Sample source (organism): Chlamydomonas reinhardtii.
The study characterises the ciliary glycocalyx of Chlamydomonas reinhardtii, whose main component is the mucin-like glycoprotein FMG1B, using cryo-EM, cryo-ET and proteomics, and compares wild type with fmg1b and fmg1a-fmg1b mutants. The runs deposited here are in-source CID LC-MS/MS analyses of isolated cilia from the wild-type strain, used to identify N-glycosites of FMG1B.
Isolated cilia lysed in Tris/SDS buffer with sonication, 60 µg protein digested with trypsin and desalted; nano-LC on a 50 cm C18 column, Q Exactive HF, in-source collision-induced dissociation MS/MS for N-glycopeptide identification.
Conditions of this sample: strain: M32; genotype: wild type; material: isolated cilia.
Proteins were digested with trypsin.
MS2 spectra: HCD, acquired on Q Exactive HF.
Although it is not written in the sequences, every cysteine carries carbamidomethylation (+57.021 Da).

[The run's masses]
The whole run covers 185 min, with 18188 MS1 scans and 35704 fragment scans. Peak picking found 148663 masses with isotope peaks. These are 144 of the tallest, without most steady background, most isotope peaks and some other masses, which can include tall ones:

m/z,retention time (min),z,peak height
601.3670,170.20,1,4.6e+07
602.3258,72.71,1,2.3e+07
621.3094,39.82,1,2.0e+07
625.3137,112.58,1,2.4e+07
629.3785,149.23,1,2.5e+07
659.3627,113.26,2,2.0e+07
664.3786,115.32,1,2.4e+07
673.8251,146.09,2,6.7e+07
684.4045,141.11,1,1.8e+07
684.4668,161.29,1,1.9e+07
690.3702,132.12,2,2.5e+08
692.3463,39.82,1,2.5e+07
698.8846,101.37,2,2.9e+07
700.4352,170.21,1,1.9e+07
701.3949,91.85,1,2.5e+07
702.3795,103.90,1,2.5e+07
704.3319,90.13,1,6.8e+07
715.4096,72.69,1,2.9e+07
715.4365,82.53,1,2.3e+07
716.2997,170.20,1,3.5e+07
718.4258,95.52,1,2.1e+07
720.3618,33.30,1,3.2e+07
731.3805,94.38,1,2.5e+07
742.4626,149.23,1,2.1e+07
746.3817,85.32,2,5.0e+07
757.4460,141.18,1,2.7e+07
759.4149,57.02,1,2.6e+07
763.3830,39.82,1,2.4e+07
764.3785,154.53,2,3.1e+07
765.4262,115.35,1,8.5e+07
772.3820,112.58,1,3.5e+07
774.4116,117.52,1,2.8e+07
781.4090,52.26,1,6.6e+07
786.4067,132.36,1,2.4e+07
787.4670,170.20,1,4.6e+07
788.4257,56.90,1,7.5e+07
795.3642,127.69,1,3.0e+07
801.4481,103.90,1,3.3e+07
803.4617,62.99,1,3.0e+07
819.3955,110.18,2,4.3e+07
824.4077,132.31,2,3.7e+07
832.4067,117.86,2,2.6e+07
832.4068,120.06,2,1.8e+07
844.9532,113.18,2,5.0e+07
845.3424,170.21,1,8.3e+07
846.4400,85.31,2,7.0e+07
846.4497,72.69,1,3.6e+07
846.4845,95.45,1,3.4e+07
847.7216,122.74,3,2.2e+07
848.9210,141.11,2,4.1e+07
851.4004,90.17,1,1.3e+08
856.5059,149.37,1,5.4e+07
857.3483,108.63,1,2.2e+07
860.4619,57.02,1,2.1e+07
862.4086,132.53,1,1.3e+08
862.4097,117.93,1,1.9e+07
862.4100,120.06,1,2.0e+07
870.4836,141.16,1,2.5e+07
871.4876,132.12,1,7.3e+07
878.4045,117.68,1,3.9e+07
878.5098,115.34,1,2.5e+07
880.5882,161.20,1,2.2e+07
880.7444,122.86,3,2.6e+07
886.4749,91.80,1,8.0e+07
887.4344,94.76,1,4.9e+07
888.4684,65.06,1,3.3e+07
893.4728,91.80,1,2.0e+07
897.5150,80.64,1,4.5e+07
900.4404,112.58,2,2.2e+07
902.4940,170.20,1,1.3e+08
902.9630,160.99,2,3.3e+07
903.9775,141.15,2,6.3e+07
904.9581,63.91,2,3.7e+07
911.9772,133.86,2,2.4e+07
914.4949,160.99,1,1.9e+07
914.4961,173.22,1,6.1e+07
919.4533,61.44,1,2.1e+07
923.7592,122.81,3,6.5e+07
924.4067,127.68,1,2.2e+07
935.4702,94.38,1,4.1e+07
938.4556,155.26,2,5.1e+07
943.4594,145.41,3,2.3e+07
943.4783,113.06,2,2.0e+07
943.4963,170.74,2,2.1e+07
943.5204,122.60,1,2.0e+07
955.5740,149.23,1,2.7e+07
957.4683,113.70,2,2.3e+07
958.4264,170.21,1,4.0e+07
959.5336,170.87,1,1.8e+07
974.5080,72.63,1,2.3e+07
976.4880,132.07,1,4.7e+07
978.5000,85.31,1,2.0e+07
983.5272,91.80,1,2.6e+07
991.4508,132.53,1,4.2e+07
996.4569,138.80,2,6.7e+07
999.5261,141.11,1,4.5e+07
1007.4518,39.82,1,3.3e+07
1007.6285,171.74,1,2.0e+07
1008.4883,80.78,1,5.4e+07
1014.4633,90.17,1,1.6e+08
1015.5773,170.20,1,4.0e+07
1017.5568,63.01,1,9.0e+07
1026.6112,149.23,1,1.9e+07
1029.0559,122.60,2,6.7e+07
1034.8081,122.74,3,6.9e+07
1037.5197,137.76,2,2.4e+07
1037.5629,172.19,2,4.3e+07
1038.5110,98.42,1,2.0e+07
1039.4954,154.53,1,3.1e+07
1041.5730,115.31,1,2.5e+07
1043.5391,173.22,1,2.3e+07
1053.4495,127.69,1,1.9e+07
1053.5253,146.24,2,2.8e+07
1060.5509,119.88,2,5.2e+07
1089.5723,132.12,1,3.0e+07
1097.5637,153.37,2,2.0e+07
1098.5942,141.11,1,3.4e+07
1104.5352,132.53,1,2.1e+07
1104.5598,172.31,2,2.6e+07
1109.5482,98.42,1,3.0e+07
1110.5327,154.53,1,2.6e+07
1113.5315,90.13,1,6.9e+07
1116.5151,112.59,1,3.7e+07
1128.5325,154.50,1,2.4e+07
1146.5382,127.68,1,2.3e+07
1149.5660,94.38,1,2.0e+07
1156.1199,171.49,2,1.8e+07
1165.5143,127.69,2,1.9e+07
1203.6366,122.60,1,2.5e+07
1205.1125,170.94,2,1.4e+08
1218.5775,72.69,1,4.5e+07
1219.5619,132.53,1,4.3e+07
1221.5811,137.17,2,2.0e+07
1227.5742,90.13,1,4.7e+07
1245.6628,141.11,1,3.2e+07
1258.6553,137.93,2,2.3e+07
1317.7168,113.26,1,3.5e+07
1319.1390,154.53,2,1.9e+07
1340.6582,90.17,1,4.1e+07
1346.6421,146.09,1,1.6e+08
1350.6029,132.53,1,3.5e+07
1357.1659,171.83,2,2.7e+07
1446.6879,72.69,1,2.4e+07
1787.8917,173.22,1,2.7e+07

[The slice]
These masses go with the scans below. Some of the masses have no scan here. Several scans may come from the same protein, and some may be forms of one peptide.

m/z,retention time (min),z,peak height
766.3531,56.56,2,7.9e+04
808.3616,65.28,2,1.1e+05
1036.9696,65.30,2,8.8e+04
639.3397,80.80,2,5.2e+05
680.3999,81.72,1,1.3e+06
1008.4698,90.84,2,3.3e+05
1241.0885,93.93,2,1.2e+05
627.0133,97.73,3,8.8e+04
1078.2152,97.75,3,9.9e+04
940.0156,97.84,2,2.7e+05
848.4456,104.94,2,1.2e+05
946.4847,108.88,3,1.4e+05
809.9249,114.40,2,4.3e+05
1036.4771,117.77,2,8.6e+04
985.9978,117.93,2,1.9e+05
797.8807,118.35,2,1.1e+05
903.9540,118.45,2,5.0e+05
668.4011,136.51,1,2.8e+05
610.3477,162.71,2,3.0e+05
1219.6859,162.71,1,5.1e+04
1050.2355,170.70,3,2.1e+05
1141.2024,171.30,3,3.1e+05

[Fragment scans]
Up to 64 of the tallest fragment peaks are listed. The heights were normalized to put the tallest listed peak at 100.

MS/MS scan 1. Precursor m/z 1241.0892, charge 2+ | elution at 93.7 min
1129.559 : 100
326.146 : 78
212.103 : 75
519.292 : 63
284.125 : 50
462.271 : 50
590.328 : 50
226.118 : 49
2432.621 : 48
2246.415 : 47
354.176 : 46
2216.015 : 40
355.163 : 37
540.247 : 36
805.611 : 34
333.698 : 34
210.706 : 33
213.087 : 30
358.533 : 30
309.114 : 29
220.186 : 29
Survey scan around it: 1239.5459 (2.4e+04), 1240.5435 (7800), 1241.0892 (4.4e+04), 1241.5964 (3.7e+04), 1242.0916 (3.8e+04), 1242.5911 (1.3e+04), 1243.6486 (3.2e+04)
Marked peaks: 462.271 [y4]; 519.292 [y5 +G]; 590.328 [y6 +A]; 1129.559 [y13]; 213.087 [b2 +DP]; 226.118 [APG internal]; 284.125 [PDA internal]; 326.146 [PNN internal]; 354.176 [PGAGA internal]; 355.163 [PDAA internal]
Likeliest peptide: DPNNPDAAAATAATAPGAGAADAGPAFK
Certainty: weak

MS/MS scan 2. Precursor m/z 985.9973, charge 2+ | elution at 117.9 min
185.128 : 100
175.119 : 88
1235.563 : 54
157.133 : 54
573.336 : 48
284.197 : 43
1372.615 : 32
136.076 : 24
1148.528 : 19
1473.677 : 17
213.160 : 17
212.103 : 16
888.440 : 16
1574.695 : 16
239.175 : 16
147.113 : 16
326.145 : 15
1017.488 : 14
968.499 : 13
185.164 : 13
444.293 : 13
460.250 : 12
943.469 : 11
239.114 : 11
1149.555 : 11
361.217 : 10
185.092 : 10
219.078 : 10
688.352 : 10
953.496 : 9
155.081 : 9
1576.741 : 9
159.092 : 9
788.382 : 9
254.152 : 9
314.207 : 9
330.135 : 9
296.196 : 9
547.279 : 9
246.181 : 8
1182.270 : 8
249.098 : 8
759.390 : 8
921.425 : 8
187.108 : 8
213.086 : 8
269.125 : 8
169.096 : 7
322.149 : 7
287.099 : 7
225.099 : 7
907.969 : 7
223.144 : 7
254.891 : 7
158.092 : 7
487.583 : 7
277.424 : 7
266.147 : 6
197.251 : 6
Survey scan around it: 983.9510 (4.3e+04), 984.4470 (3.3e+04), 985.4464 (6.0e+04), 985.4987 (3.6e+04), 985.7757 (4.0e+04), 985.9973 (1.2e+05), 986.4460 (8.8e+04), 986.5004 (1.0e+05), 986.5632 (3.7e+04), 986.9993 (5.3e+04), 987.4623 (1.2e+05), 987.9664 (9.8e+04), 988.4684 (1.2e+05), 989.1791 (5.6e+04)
Marked peaks: 175.119 [y1 +R]; 460.250 [y4 +LGD]; 573.336 [y5 +I]; 688.352 [y6 +D]; 759.390 [y7 +A]; 888.440 [y8 +E]; 1017.488 [y9 +E]; 1148.528 [y10 +M]; 1235.563 [y11 +S]; 1372.615 [y12 +H]; 1473.677 [y13 +T]; 1574.695 [y14 +T]; 185.128 [b2 +AI]; 284.197 [b3 +V]; 158.092 [y1-NH3]; 330.135 [y3-NH3]; 157.133 [a2]; 185.164 [IV-CO internal]; 213.160 [IV internal]; 219.078 [SM internal]; 225.099 [HS internal]; 239.114 [TH internal]; 296.196 [VLT-H2O internal]; 314.207 [VLT internal]; 326.145 [THS internal]
Likeliest peptide: AIVLTTHSMEEADILGDR
Certainty: very strong

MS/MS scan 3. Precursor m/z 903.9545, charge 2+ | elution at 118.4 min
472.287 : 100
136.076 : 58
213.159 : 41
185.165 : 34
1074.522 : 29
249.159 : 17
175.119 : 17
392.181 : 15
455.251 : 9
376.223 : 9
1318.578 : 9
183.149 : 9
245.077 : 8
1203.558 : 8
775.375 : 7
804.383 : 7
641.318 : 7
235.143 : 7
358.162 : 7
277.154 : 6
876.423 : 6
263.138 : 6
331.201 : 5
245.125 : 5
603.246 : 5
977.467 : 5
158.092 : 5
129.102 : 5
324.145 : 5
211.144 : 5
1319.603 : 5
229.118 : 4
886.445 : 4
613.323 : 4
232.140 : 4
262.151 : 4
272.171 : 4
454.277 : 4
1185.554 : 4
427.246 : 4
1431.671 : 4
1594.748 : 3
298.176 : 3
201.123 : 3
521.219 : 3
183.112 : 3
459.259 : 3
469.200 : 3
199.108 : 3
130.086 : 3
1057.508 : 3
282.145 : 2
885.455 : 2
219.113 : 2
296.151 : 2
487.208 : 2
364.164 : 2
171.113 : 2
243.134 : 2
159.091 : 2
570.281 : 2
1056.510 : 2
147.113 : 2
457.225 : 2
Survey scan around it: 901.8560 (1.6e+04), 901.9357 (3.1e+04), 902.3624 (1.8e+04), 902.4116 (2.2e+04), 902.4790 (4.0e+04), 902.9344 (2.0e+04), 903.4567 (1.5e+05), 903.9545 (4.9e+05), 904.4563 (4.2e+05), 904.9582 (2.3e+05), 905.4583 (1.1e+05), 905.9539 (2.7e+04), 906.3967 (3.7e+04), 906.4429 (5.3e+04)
Marked peaks: 175.119 [y1 +R]; 262.151 [y2 +S]; 472.287 [y4 +PI]; 775.375 [y7 +GMD]; 876.423 [y8 +T]; 977.467 [y9 +T]; 1074.522 [y10 +P]; 1203.558 [y11 +E]; 1431.671 [y13 +LD]; 1594.748 [y14 +Y]; 213.159 [b2 +IV]; 376.223 [b3 +Y]; 158.092 [y1-NH3]; 245.125 [y2-NH3]; 454.277 [y4-H2O]; 1056.510 [y10-H2O]; 1185.554 [y11-H2O]; 185.165 [a2]; 171.113 [PT-CO internal]; 183.112 [IS-H2O internal]; 183.149 [PI-CO internal]; 199.108 [PT internal]; 201.123 [IS internal]; 211.144 [PI internal]; 229.118 [LD internal]; 235.143 [VY-CO internal]; 245.077 [DE internal]; 249.159 [YL-CO internal]; 263.138 [VY internal]; 277.154 [YL internal]; 298.176 [PIS internal]; 358.162 [LDE internal]; 392.181 [YLD internal]; 603.246 [PTTGMD internal]; 136.076 [imm(Y)]
Likeliest peptide: IVYLDEPTTGMDPISR
Certainty: very strong

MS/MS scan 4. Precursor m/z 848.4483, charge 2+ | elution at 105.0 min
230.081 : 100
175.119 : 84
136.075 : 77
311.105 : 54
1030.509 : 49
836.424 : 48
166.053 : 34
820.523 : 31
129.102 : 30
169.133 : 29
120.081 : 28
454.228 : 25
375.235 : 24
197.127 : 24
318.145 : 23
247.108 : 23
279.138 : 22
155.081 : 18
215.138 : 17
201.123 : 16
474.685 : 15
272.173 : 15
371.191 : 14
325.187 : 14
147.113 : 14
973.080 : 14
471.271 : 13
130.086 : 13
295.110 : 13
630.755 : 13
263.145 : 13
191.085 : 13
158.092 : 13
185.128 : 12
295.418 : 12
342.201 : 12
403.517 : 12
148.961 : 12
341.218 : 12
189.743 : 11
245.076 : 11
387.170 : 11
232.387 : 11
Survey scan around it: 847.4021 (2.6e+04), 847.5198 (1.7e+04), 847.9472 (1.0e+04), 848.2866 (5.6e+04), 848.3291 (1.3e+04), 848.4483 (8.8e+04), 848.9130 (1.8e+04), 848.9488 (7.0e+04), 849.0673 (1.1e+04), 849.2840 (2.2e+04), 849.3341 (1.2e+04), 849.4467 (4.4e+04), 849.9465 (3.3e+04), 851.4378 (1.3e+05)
Marked peaks: 175.119 [y1 +R]; 836.424 [y8]; 1030.509 [y10 +GH]; 197.127 [b2 +PV]; 325.187 [b4 +GA]; 454.228 [b5 +E]; 158.092 [y1-NH3]; 169.133 [a2]; 342.201 [ELV internal]; 371.191 [GAEL internal]; 136.075 [imm(Y)]
Likeliest peptide: PVGAELVGHPTTGAAYR
Certainty: strong

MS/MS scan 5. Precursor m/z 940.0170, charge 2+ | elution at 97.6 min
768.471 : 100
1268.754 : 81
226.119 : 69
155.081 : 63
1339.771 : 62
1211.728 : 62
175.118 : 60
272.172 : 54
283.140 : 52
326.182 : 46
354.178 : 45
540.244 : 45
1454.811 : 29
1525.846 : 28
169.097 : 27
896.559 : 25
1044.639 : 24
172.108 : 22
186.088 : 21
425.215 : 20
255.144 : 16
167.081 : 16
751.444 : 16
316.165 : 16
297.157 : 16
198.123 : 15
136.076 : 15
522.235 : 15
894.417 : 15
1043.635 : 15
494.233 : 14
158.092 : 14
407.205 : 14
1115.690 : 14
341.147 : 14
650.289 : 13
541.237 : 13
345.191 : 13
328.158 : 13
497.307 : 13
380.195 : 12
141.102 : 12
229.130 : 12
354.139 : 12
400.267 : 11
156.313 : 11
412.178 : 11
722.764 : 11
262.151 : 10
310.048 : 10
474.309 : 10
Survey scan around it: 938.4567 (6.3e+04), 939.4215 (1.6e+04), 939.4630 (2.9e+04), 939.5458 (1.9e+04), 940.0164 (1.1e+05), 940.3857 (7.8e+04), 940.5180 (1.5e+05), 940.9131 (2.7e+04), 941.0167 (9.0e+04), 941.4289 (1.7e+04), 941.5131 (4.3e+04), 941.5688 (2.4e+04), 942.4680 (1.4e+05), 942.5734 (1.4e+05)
Marked peaks: 175.118 [y1 +R]; 272.172 [y2 +P]; 400.267 [y3 +K]; 768.471 [y7]; 896.559 [y8 +K]; 1043.635 [y9 +F]; 1211.728 [y11 +PA]; 1268.754 [y12 +G]; 1339.771 [y13 +A]; 1454.811 [y14 +D]; 1525.846 [y15 +A]; 155.081 [b2 +PG]; 226.119 [b3 +A]; 283.140 [b4 +G]; 354.178 [b5 +A]; 425.215 [b6 +A]; 540.244 [b7 +D]; 158.092 [y1-NH3]; 255.144 [y2-NH3]; 751.444 [y7-NH3]; 407.205 [b6-H2O]; 522.235 [b7-H2O]; 650.289 [b9-H2O]; 198.123 [a3]; 326.182 [a5]; 141.102 [PA-CO internal]; 169.097 [PA internal]; 186.088 [GAG internal]; 297.157 [AGPA internal]; 316.165 [PAF internal]; 341.147 [DAGP internal]; 497.307 [PASLK internal]
Likeliest peptide: PGAGAADAGPAFKPASLKPR
Certainty: very strong

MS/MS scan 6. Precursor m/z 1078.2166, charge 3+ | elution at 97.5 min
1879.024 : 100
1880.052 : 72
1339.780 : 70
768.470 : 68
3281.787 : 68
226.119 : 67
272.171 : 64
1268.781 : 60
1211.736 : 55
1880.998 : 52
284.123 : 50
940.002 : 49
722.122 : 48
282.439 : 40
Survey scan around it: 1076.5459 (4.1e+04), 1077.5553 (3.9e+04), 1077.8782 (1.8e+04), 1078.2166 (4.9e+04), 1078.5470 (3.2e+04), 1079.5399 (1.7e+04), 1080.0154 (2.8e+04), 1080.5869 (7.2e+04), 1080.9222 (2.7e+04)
Marked peaks: 272.171 [y2 +PR]; 768.470 [y7]; 1211.736 [y11]; 1339.780 [y13 +AG]; 1879.024 [y20]; 940.002 [y20++]; 226.119 [APG internal]; 284.123 [PDA internal]
Likeliest peptide: DPNNPDAAAATAATAPGAGAADAGPAFKPASLKPR at M+2
Certainty: weak
Competing matches: DPNN[Deamidated]PDAAAATAATAPGAGAADAGPAFKPASLKPR at M+1 [very weak]; DPN[Deamidated]NPDAAAATAATAPGAGAADAGPAFKPASLKPR at M+1 [very weak]
Either deamidation, or the instrument picked a heavier isotope.

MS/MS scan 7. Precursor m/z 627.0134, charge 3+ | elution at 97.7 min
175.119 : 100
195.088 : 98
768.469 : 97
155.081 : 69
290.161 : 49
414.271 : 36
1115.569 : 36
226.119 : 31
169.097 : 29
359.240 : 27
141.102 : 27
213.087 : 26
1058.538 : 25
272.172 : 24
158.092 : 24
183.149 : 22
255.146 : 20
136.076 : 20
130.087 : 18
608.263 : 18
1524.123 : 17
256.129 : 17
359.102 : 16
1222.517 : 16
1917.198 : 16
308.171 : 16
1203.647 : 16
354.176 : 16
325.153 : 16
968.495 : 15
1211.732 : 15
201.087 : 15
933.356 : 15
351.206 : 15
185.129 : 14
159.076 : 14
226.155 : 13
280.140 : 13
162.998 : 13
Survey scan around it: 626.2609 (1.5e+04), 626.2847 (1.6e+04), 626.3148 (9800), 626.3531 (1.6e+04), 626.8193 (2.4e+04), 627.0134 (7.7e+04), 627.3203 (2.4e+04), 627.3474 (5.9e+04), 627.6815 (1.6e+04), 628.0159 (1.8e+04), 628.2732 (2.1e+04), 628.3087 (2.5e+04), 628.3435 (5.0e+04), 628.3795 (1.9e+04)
The same neutral mass as scan 5, in a different charge state and at about the same time. The peaks in common include scan 5's b2, b3, b5, y1, y2, y7 and y11.
Marked peaks: 175.119 [y1 +R]; 272.172 [y2 +P]; 768.469 [y7]; 1211.732 [y11]; 155.081 [b2 +PG]; 226.119 [b3 +A]; 354.176 [b5 +GA]; 158.092 [y1-NH3]; 255.146 [y2-NH3]; 256.129 [PAS internal]
Likeliest peptide: PGAGAADAGPAFKPASLKPR
Certainty: strong

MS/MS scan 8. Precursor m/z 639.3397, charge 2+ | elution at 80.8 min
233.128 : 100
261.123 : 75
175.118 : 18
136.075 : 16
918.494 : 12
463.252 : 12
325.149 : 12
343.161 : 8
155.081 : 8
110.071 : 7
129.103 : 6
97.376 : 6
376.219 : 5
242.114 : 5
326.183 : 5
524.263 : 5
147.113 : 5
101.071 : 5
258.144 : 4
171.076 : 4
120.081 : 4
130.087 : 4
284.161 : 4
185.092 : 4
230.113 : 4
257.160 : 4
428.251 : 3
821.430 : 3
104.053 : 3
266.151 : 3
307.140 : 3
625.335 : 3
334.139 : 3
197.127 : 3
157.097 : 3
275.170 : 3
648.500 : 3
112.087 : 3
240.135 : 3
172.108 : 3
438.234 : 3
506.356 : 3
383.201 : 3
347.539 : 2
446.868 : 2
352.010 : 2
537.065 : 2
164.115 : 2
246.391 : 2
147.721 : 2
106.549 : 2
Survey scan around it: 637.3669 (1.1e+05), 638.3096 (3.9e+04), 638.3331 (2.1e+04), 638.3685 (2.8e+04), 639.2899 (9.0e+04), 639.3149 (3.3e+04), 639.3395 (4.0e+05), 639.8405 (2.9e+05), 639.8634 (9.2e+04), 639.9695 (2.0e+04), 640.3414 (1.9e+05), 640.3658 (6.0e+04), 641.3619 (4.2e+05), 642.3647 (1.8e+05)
Marked peaks: 147.113 [y1 +K]; 275.170 [y2 +Q]; 376.219 [y3 +T]; 463.252 [y4 +S]; 821.430 [y8]; 918.494 [y9 +P]; 261.123 [b2 +PY]; 129.103 [y1-H2O]; 130.087 [y1-NH3]; 257.160 [y2-H2O]; 258.144 [y2-NH3]; 233.128 [a2]; 155.081 [PG internal]; 197.127 [VP internal]; 230.113 [TQ internal]; 242.114 [PGS internal]; 343.161 [PGST internal]; 101.071 [imm(Q)]; 136.075 [imm(Y)]
Likeliest peptide: PYVPGSTISTQK
Certainty: very strong

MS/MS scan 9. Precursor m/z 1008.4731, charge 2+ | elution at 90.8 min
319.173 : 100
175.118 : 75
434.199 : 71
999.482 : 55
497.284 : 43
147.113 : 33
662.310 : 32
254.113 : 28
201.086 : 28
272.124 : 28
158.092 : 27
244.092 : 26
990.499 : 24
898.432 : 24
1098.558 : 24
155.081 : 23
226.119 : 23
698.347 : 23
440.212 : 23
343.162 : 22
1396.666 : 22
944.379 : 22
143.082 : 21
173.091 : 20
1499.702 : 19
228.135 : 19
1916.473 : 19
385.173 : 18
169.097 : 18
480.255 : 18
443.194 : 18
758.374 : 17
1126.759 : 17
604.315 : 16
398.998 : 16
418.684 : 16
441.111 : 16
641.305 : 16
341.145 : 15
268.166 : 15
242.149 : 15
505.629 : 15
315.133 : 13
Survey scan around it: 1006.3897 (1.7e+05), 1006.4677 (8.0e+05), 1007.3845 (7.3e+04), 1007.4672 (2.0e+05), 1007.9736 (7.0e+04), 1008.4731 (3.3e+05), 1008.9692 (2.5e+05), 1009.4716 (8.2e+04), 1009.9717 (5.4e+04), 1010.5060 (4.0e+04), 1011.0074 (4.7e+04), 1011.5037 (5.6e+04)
Marked peaks: 175.118 [y1 +R]; 319.173 [y3 +GS]; 434.199 [y4 +D]; 662.310 [y6 +LD]; 898.432 [y8 +HV]; 999.482 [y9 +T]; 1098.558 [y10 +V]; 1499.702 [y14]; 201.086 [b2 +EA]; 272.124 [b3 +A]; 343.162 [b4 +A]; 158.092 [y1-NH3]; 254.113 [b3-H2O]; 173.091 [a2]; 143.082 [AA internal]
Likeliest peptide: EAAASSGNTEVTHVLDDGSR
Certainty: very strong

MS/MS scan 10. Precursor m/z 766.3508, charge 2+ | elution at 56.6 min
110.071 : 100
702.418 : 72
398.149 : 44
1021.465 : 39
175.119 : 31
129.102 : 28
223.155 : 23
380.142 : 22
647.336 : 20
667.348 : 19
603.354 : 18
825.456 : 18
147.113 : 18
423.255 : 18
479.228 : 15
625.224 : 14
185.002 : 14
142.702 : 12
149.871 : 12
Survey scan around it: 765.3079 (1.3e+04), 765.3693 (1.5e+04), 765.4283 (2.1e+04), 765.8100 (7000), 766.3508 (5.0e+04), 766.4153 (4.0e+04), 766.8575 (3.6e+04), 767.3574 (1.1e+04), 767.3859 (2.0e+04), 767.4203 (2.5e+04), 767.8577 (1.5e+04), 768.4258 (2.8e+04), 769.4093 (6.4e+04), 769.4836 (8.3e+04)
Marked peaks: 175.119 [y1 +R]; 647.336 [y5]; 1021.465 [y9]; 398.149 [b3 +MEH]; 380.142 [b3-H2O]; 110.071 [imm(H)]
Likeliest peptide: MEHIASTDCALQR
Certainty: strong

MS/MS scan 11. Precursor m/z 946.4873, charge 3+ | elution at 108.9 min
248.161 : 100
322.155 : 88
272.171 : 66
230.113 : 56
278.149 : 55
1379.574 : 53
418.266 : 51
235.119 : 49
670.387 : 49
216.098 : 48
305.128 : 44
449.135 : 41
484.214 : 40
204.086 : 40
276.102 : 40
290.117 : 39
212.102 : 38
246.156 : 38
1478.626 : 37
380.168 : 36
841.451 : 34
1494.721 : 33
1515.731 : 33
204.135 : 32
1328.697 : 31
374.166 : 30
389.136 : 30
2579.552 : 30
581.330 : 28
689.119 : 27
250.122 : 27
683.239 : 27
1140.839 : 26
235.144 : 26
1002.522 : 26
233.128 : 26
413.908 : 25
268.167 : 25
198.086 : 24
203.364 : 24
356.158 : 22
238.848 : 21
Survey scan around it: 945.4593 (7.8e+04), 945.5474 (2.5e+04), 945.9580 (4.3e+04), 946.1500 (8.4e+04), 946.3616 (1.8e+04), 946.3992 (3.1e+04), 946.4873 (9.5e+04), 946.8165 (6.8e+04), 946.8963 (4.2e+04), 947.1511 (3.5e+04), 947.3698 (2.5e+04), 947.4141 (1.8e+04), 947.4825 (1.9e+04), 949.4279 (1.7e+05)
Marked peaks: 248.161 [y2 +TK]; 418.266 [y4 +GL]; 581.330 [y5 +Y]; 1002.522 [y20++]; 230.113 [b3 +TGA]; 374.166 [b5 +GS]; 212.102 [b3-H2O]; 356.158 [b5-H2O]; 484.214 [b7-H2O]; 198.086 [AGS-H2O internal]; 216.098 [AGS internal]; 276.102 [GAM[Oxidation] internal]; 290.117 [AM[Oxidation]A internal]
Likeliest peptide: TGAGSGAM[Oxidation]ALQSVGTGGARPNAVEVYGLTK at M+1
Certainty: weak

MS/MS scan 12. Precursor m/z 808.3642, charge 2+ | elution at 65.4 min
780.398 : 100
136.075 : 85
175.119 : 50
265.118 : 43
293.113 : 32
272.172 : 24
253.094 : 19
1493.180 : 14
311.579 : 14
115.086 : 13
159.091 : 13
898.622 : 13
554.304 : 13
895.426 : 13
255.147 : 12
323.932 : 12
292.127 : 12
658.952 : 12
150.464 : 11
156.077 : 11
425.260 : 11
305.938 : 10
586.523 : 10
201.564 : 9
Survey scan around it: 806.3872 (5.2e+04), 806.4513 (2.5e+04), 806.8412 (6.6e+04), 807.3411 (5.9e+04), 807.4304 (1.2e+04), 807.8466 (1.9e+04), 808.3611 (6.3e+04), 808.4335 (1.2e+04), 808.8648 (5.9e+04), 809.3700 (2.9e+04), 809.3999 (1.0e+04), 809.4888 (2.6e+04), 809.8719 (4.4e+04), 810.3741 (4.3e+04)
Marked peaks: 175.119 [y1 +R]; 425.260 [y3 +LH]; 554.304 [y4 +E]; 780.398 [y6 +PE]; 895.426 [y7 +D]; 293.113 [b2 +YE]; 265.118 [a2]; 253.094 [HD internal]; 292.127 [YQ internal]; 136.075 [imm(Y)]
Likeliest peptide: YEYQHDPEELHR
Certainty: very strong

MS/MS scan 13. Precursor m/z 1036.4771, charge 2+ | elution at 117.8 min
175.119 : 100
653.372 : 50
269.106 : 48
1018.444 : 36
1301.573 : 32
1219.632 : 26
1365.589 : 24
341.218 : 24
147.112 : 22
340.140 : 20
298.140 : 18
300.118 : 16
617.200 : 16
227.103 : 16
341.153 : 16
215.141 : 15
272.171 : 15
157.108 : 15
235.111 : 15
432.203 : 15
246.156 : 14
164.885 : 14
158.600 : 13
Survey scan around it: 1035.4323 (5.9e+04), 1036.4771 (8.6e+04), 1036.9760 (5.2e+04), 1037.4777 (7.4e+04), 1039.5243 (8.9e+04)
Marked peaks: no assignments
Likeliest peptide: no reliable match

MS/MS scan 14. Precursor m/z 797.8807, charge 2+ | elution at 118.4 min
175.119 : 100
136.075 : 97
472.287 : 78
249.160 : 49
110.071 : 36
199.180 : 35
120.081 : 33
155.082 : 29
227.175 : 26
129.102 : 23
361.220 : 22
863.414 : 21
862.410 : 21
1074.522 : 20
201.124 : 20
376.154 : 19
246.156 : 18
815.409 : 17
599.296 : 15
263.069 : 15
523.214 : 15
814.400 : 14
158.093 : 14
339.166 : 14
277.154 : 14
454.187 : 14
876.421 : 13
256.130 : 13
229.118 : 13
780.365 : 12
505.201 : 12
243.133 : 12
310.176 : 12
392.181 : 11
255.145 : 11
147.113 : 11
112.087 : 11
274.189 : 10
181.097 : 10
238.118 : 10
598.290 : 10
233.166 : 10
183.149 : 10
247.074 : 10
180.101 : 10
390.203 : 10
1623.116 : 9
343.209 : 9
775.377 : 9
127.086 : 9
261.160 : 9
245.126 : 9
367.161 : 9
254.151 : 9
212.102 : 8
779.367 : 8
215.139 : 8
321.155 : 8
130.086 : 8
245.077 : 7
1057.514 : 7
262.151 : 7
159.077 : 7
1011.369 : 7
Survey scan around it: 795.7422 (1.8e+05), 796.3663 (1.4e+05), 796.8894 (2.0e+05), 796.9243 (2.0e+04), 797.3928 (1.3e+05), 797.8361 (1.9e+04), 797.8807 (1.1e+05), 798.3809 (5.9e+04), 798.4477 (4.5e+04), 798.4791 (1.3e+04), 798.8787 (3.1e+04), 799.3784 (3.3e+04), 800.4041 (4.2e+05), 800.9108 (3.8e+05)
Against scan 3, the neutral mass is about 212.15 Da lighter. Shared peaks include scan 3's y1, y2, y4, y7, y8 and y10.
Marked peaks: 175.119 [y1 +R]; 262.151 [y2 +S]; 472.287 [y4 +PI]; 775.377 [y7 +GMD]; 876.421 [y8 +T]; 1074.522 [y10 +PT]; 277.154 [b2 +YL]; 392.181 [b3 +D]; 158.093 [y1-NH3]; 245.126 [y2-NH3]; 249.160 [a2]; 112.087 [imm(R-NH3)]; 136.075 [imm(Y)]
Likeliest peptide: YLDEPTTGMDPISR
Certainty: very strong

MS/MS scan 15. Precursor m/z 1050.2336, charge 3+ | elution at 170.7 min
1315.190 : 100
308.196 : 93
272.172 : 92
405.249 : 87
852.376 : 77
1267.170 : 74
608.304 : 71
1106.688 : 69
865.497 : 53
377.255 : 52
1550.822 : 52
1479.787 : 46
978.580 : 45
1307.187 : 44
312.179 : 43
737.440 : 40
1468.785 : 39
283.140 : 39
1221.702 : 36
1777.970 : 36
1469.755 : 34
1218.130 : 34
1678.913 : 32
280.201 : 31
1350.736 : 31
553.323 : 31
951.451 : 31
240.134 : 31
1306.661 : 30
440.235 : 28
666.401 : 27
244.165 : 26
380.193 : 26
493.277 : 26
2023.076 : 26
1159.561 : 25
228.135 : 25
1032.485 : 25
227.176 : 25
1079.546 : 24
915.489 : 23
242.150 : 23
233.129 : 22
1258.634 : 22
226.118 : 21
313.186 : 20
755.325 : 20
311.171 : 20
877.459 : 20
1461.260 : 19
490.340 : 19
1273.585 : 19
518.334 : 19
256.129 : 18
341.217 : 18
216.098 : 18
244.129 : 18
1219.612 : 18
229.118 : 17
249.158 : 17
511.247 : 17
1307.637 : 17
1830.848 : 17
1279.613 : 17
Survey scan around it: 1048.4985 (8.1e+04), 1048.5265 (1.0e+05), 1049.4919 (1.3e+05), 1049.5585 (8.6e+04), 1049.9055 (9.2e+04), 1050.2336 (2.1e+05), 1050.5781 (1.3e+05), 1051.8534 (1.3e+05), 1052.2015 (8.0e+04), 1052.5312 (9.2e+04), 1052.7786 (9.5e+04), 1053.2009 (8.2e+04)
Marked peaks: 312.179 [y2 +HR]; 440.235 [y3 +Q]; 553.323 [y4 +L]; 666.401 [y5 +L]; 737.440 [y6 +A]; 865.497 [y7 +Q]; 978.580 [y8 +I]; 1106.688 [y9 +K]; 1221.702 [y10 +D]; 1350.736 [y11 +E]; 1479.787 [y12 +E]; 1550.822 [y13 +A]; 1678.913 [y14 +K]; 1777.970 [y15 +V]; 1218.130 [y21++]; 1315.190 [y23++ +PP]; 308.196 [b3 +LPP]; 405.249 [b4 +P]; 518.334 [b5 +I]; 1468.785 [b14]; 1306.661 [y23-NH3++]; 280.201 [a3]; 377.255 [a4]; 490.340 [a5]; 227.176 [LL internal]; 229.118 [LD internal]; 242.150 [QL internal]; 244.129 [DK internal]; 283.140 [PGQ internal]; 313.186 [IQA internal]; 380.193 [PPGQ internal]; 493.277 [PPGQL internal]; 511.247 [PGQLD internal]; 608.304 [PPGQLD internal]
Likeliest peptide: LPPPIPPGQLDEDVKAEEDKIQALLQHR at M+2
Certainty: very strong

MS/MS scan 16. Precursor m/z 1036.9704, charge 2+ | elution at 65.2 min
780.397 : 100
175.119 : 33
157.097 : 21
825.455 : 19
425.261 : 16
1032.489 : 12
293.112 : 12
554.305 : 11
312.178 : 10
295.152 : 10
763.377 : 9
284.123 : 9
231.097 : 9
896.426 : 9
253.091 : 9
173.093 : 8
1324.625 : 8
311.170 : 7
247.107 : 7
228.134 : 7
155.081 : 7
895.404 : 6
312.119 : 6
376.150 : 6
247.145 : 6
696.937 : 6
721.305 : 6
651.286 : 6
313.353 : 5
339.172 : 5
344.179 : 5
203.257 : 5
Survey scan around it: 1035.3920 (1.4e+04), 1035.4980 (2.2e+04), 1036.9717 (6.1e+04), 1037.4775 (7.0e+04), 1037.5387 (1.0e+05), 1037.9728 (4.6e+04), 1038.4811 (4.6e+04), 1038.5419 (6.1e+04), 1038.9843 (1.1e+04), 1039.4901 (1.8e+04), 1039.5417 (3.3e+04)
Against scan 12, this peptide measures about 457.21 Da heavier. The two peak together, so the shorter may have broken off the longer in the ion source. Recurring here: scan 12's y1, y3, y4 and y6.
Marked peaks: 175.119 [y1 +R]; 312.178 [y2 +H]; 425.261 [y3 +L]; 554.305 [y4 +E]; 780.397 [y6 +PE]; 1032.489 [y8 +HD]; 157.097 [b2 +GV]; 228.134 [b3 +A]; 295.152 [y2-NH3]; 763.377 [y6-NH3]; 311.170 [b4-H2O]; 155.081 [AT-H2O internal]; 173.093 [AT internal]; 231.097 [TE internal]; 253.091 [HD internal]; 293.112 [EY internal]
Likeliest peptide: GVATEYEYQHDPEELHR
Certainty: very strong

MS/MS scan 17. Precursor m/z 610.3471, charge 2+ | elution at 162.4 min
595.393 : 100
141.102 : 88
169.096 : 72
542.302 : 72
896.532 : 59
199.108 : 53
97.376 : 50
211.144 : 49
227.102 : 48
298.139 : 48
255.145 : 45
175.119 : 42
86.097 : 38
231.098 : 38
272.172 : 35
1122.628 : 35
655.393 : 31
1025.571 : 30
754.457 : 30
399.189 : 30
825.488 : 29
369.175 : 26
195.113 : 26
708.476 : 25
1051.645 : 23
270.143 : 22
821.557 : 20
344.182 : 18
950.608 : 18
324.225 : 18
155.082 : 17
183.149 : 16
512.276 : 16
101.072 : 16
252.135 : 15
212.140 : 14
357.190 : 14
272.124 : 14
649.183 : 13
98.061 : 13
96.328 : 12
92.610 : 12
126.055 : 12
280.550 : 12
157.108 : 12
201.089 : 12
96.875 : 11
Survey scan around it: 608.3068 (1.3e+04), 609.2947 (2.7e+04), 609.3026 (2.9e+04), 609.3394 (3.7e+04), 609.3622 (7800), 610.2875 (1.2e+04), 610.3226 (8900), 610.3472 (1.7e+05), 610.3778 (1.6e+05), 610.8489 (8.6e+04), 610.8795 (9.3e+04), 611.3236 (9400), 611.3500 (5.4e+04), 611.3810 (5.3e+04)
Marked peaks: 175.119 [y1 +R]; 542.302 [y5]; 655.393 [y6 +L]; 754.457 [y7 +V]; 825.488 [y8 +A]; 896.532 [y9 +A]; 1025.571 [y10 +E]; 1122.628 [y11 +P]; 195.113 [b2 +PP]; 157.108 [y1-H2O]; 357.190 [y3-NH3]; 272.124 [EAA internal]; 298.139 [PEA internal]; 369.175 [PEAA internal]; 86.097 [imm(L/I)]; 101.072 [imm(Q)]
Likeliest peptide: PPEAAVLPAAQR
Certainty: very strong

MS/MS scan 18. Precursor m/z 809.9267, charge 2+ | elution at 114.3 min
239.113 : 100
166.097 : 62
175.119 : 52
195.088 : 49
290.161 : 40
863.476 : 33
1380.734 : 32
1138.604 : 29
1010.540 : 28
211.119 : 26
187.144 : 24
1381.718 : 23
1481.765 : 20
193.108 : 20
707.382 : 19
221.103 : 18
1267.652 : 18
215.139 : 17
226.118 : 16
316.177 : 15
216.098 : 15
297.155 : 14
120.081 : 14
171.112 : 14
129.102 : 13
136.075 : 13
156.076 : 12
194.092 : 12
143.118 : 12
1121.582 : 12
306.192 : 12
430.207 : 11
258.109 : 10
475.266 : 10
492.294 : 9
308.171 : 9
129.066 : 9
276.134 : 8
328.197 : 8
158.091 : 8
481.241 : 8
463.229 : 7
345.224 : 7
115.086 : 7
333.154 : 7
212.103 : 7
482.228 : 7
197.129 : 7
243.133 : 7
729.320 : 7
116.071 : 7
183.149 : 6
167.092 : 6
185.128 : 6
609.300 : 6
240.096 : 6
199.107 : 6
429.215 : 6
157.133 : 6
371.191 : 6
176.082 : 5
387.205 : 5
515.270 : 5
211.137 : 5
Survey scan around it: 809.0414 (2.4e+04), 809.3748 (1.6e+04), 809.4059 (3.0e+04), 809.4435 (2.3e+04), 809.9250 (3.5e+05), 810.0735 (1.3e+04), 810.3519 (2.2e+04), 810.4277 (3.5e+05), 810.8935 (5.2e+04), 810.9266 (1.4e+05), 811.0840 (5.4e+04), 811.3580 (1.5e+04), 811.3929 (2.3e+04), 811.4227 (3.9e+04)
Marked peaks: 175.119 [y1 +R]; 345.224 [y3 +GI]; 492.294 [y4 +F]; 707.382 [y6 +SQ]; 863.476 [y8 +GV]; 1010.540 [y9 +F]; 1138.604 [y10 +Q]; 1267.652 [y11 +E]; 1380.734 [y12 +L]; 1481.765 [y13 +T]; 239.113 [b2 +HT]; 481.241 [b4 +LE]; 609.300 [b5 +Q]; 158.091 [y1-NH3]; 328.197 [y3-NH3]; 475.266 [y4-NH3]; 1121.582 [y10-NH3]; 221.103 [b2-H2O]; 463.229 [b4-H2O]; 211.119 [a2]; 143.118 [GI-CO internal]; 171.112 [GI internal]; 187.144 [TL-CO internal]; 197.129 [TL-H2O internal]; 215.139 [TL internal]; 216.098 [SQ internal]; 240.096 [EQ-H2O internal]; 243.133 [LE internal]; 258.109 [EQ internal]; 276.134 [QF internal]; 333.154 [QFG internal]; 371.191 [LEQ internal]; 120.081 [imm(F)]
Likeliest peptide: HTLEQFGVSQFGIR
Certainty: very strong

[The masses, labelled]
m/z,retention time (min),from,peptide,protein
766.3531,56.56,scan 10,MEHIASTDCALQR,Uncharacterized protein (A8IKF1)
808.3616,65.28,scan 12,YEYQHDPEELHR,Cilia-and flagella-associated protein 96 (A8J2Y0)
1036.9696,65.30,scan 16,GVATEYEYQHDPEELHR,Cilia-and flagella-associated protein 96 (A8J2Y0)
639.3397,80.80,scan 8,PYVPGSTISTQK,Cilia-and flagella-associated protein 96 (A8J2Y0)
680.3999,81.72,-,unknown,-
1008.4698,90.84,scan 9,EAAASSGNTEVTHVLDDGSR,ABC transporter domain-containing protein (A0A2K3CXF5)
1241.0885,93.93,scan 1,DPNNPDAAAATAATAPGAGAADAGPAFK (uncertain),"Cilia-and flagella-associated protein 96 (A8J2Y0), if the peptide is right"
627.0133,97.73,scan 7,PGAGAADAGPAFKPASLKPR,Cilia-and flagella-associated protein 96 (A8J2Y0)
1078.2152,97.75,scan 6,DPNNPDAAAATAATAPGAGAADAGPAFKPASLKPR at M+2 (only a guess),"Cilia-and flagella-associated protein 96 (A8J2Y0), if the peptide is right"
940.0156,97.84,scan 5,PGAGAADAGPAFKPASLKPR,Cilia-and flagella-associated protein 96 (A8J2Y0)
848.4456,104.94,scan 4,PVGAELVGHPTTGAAYR,ABC transporter domain-containing protein (A0A2K3CXF5)
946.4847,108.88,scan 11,TGAGSGAM[Oxidation]ALQSVGTGGARPNAVEVYGLTK at M+1 (uncertain),"ABC transporter domain-containing protein (A0A2K3CXF5), if the peptide is right"
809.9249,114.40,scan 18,HTLEQFGVSQFGIR,Uncharacterized protein (A8IKF1)
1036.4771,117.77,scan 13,unknown,-
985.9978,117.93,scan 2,AIVLTTHSMEEADILGDR,ABC transporter domain-containing protein (A0A2K3CXF5)
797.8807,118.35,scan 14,YLDEPTTGMDPISR,ABC transporter domain-containing protein (A0A2K3CXF5)
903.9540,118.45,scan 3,IVYLDEPTTGMDPISR,ABC transporter domain-containing protein (A0A2K3CXF5)
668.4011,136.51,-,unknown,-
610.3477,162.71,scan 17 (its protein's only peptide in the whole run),PPEAAVLPAAQR,EF-hand domain-containing protein (A0A2K3CSE6) (rests on one peptide)
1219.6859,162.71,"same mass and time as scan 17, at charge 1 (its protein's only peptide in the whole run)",PPEAAVLPAAQR,EF-hand domain-containing protein (A0A2K3CSE6) (rests on one peptide)
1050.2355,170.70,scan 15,LPPPIPPGQLDEDVKAEEDKIQALLQHR at M+2,ABC transporter domain-containing protein (A0A2K3CXF5)
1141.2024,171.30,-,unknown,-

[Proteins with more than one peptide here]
- Scans 2, 3, 4, 9, 14 and 15: 6 peptides of ABC transporter domain-containing protein (CHLRE_14g613950v5, A0A2K3CXF5). These scans cover residues 531-558, 671-686, 701-718, 857-876 and 880-896 of its 1022 residues. Scan 11 may belong here too.
- Scans 5, 7, 8, 12 and 16: 4 peptides of Cilia-and flagella-associated protein 96 (CHLRE_03g146127v5, A8J2Y0). These scans cover residues 129-140, 177-193 and 269-288 of its 345 residues. Scans 1 and 6 may belong here too.
- Scans 10 and 18: 2 peptides of Uncharacterized protein (CHLRE_12g509100v5, A8IKF1). These scans cover residues 116-128 and 137-150 of its 159 residues.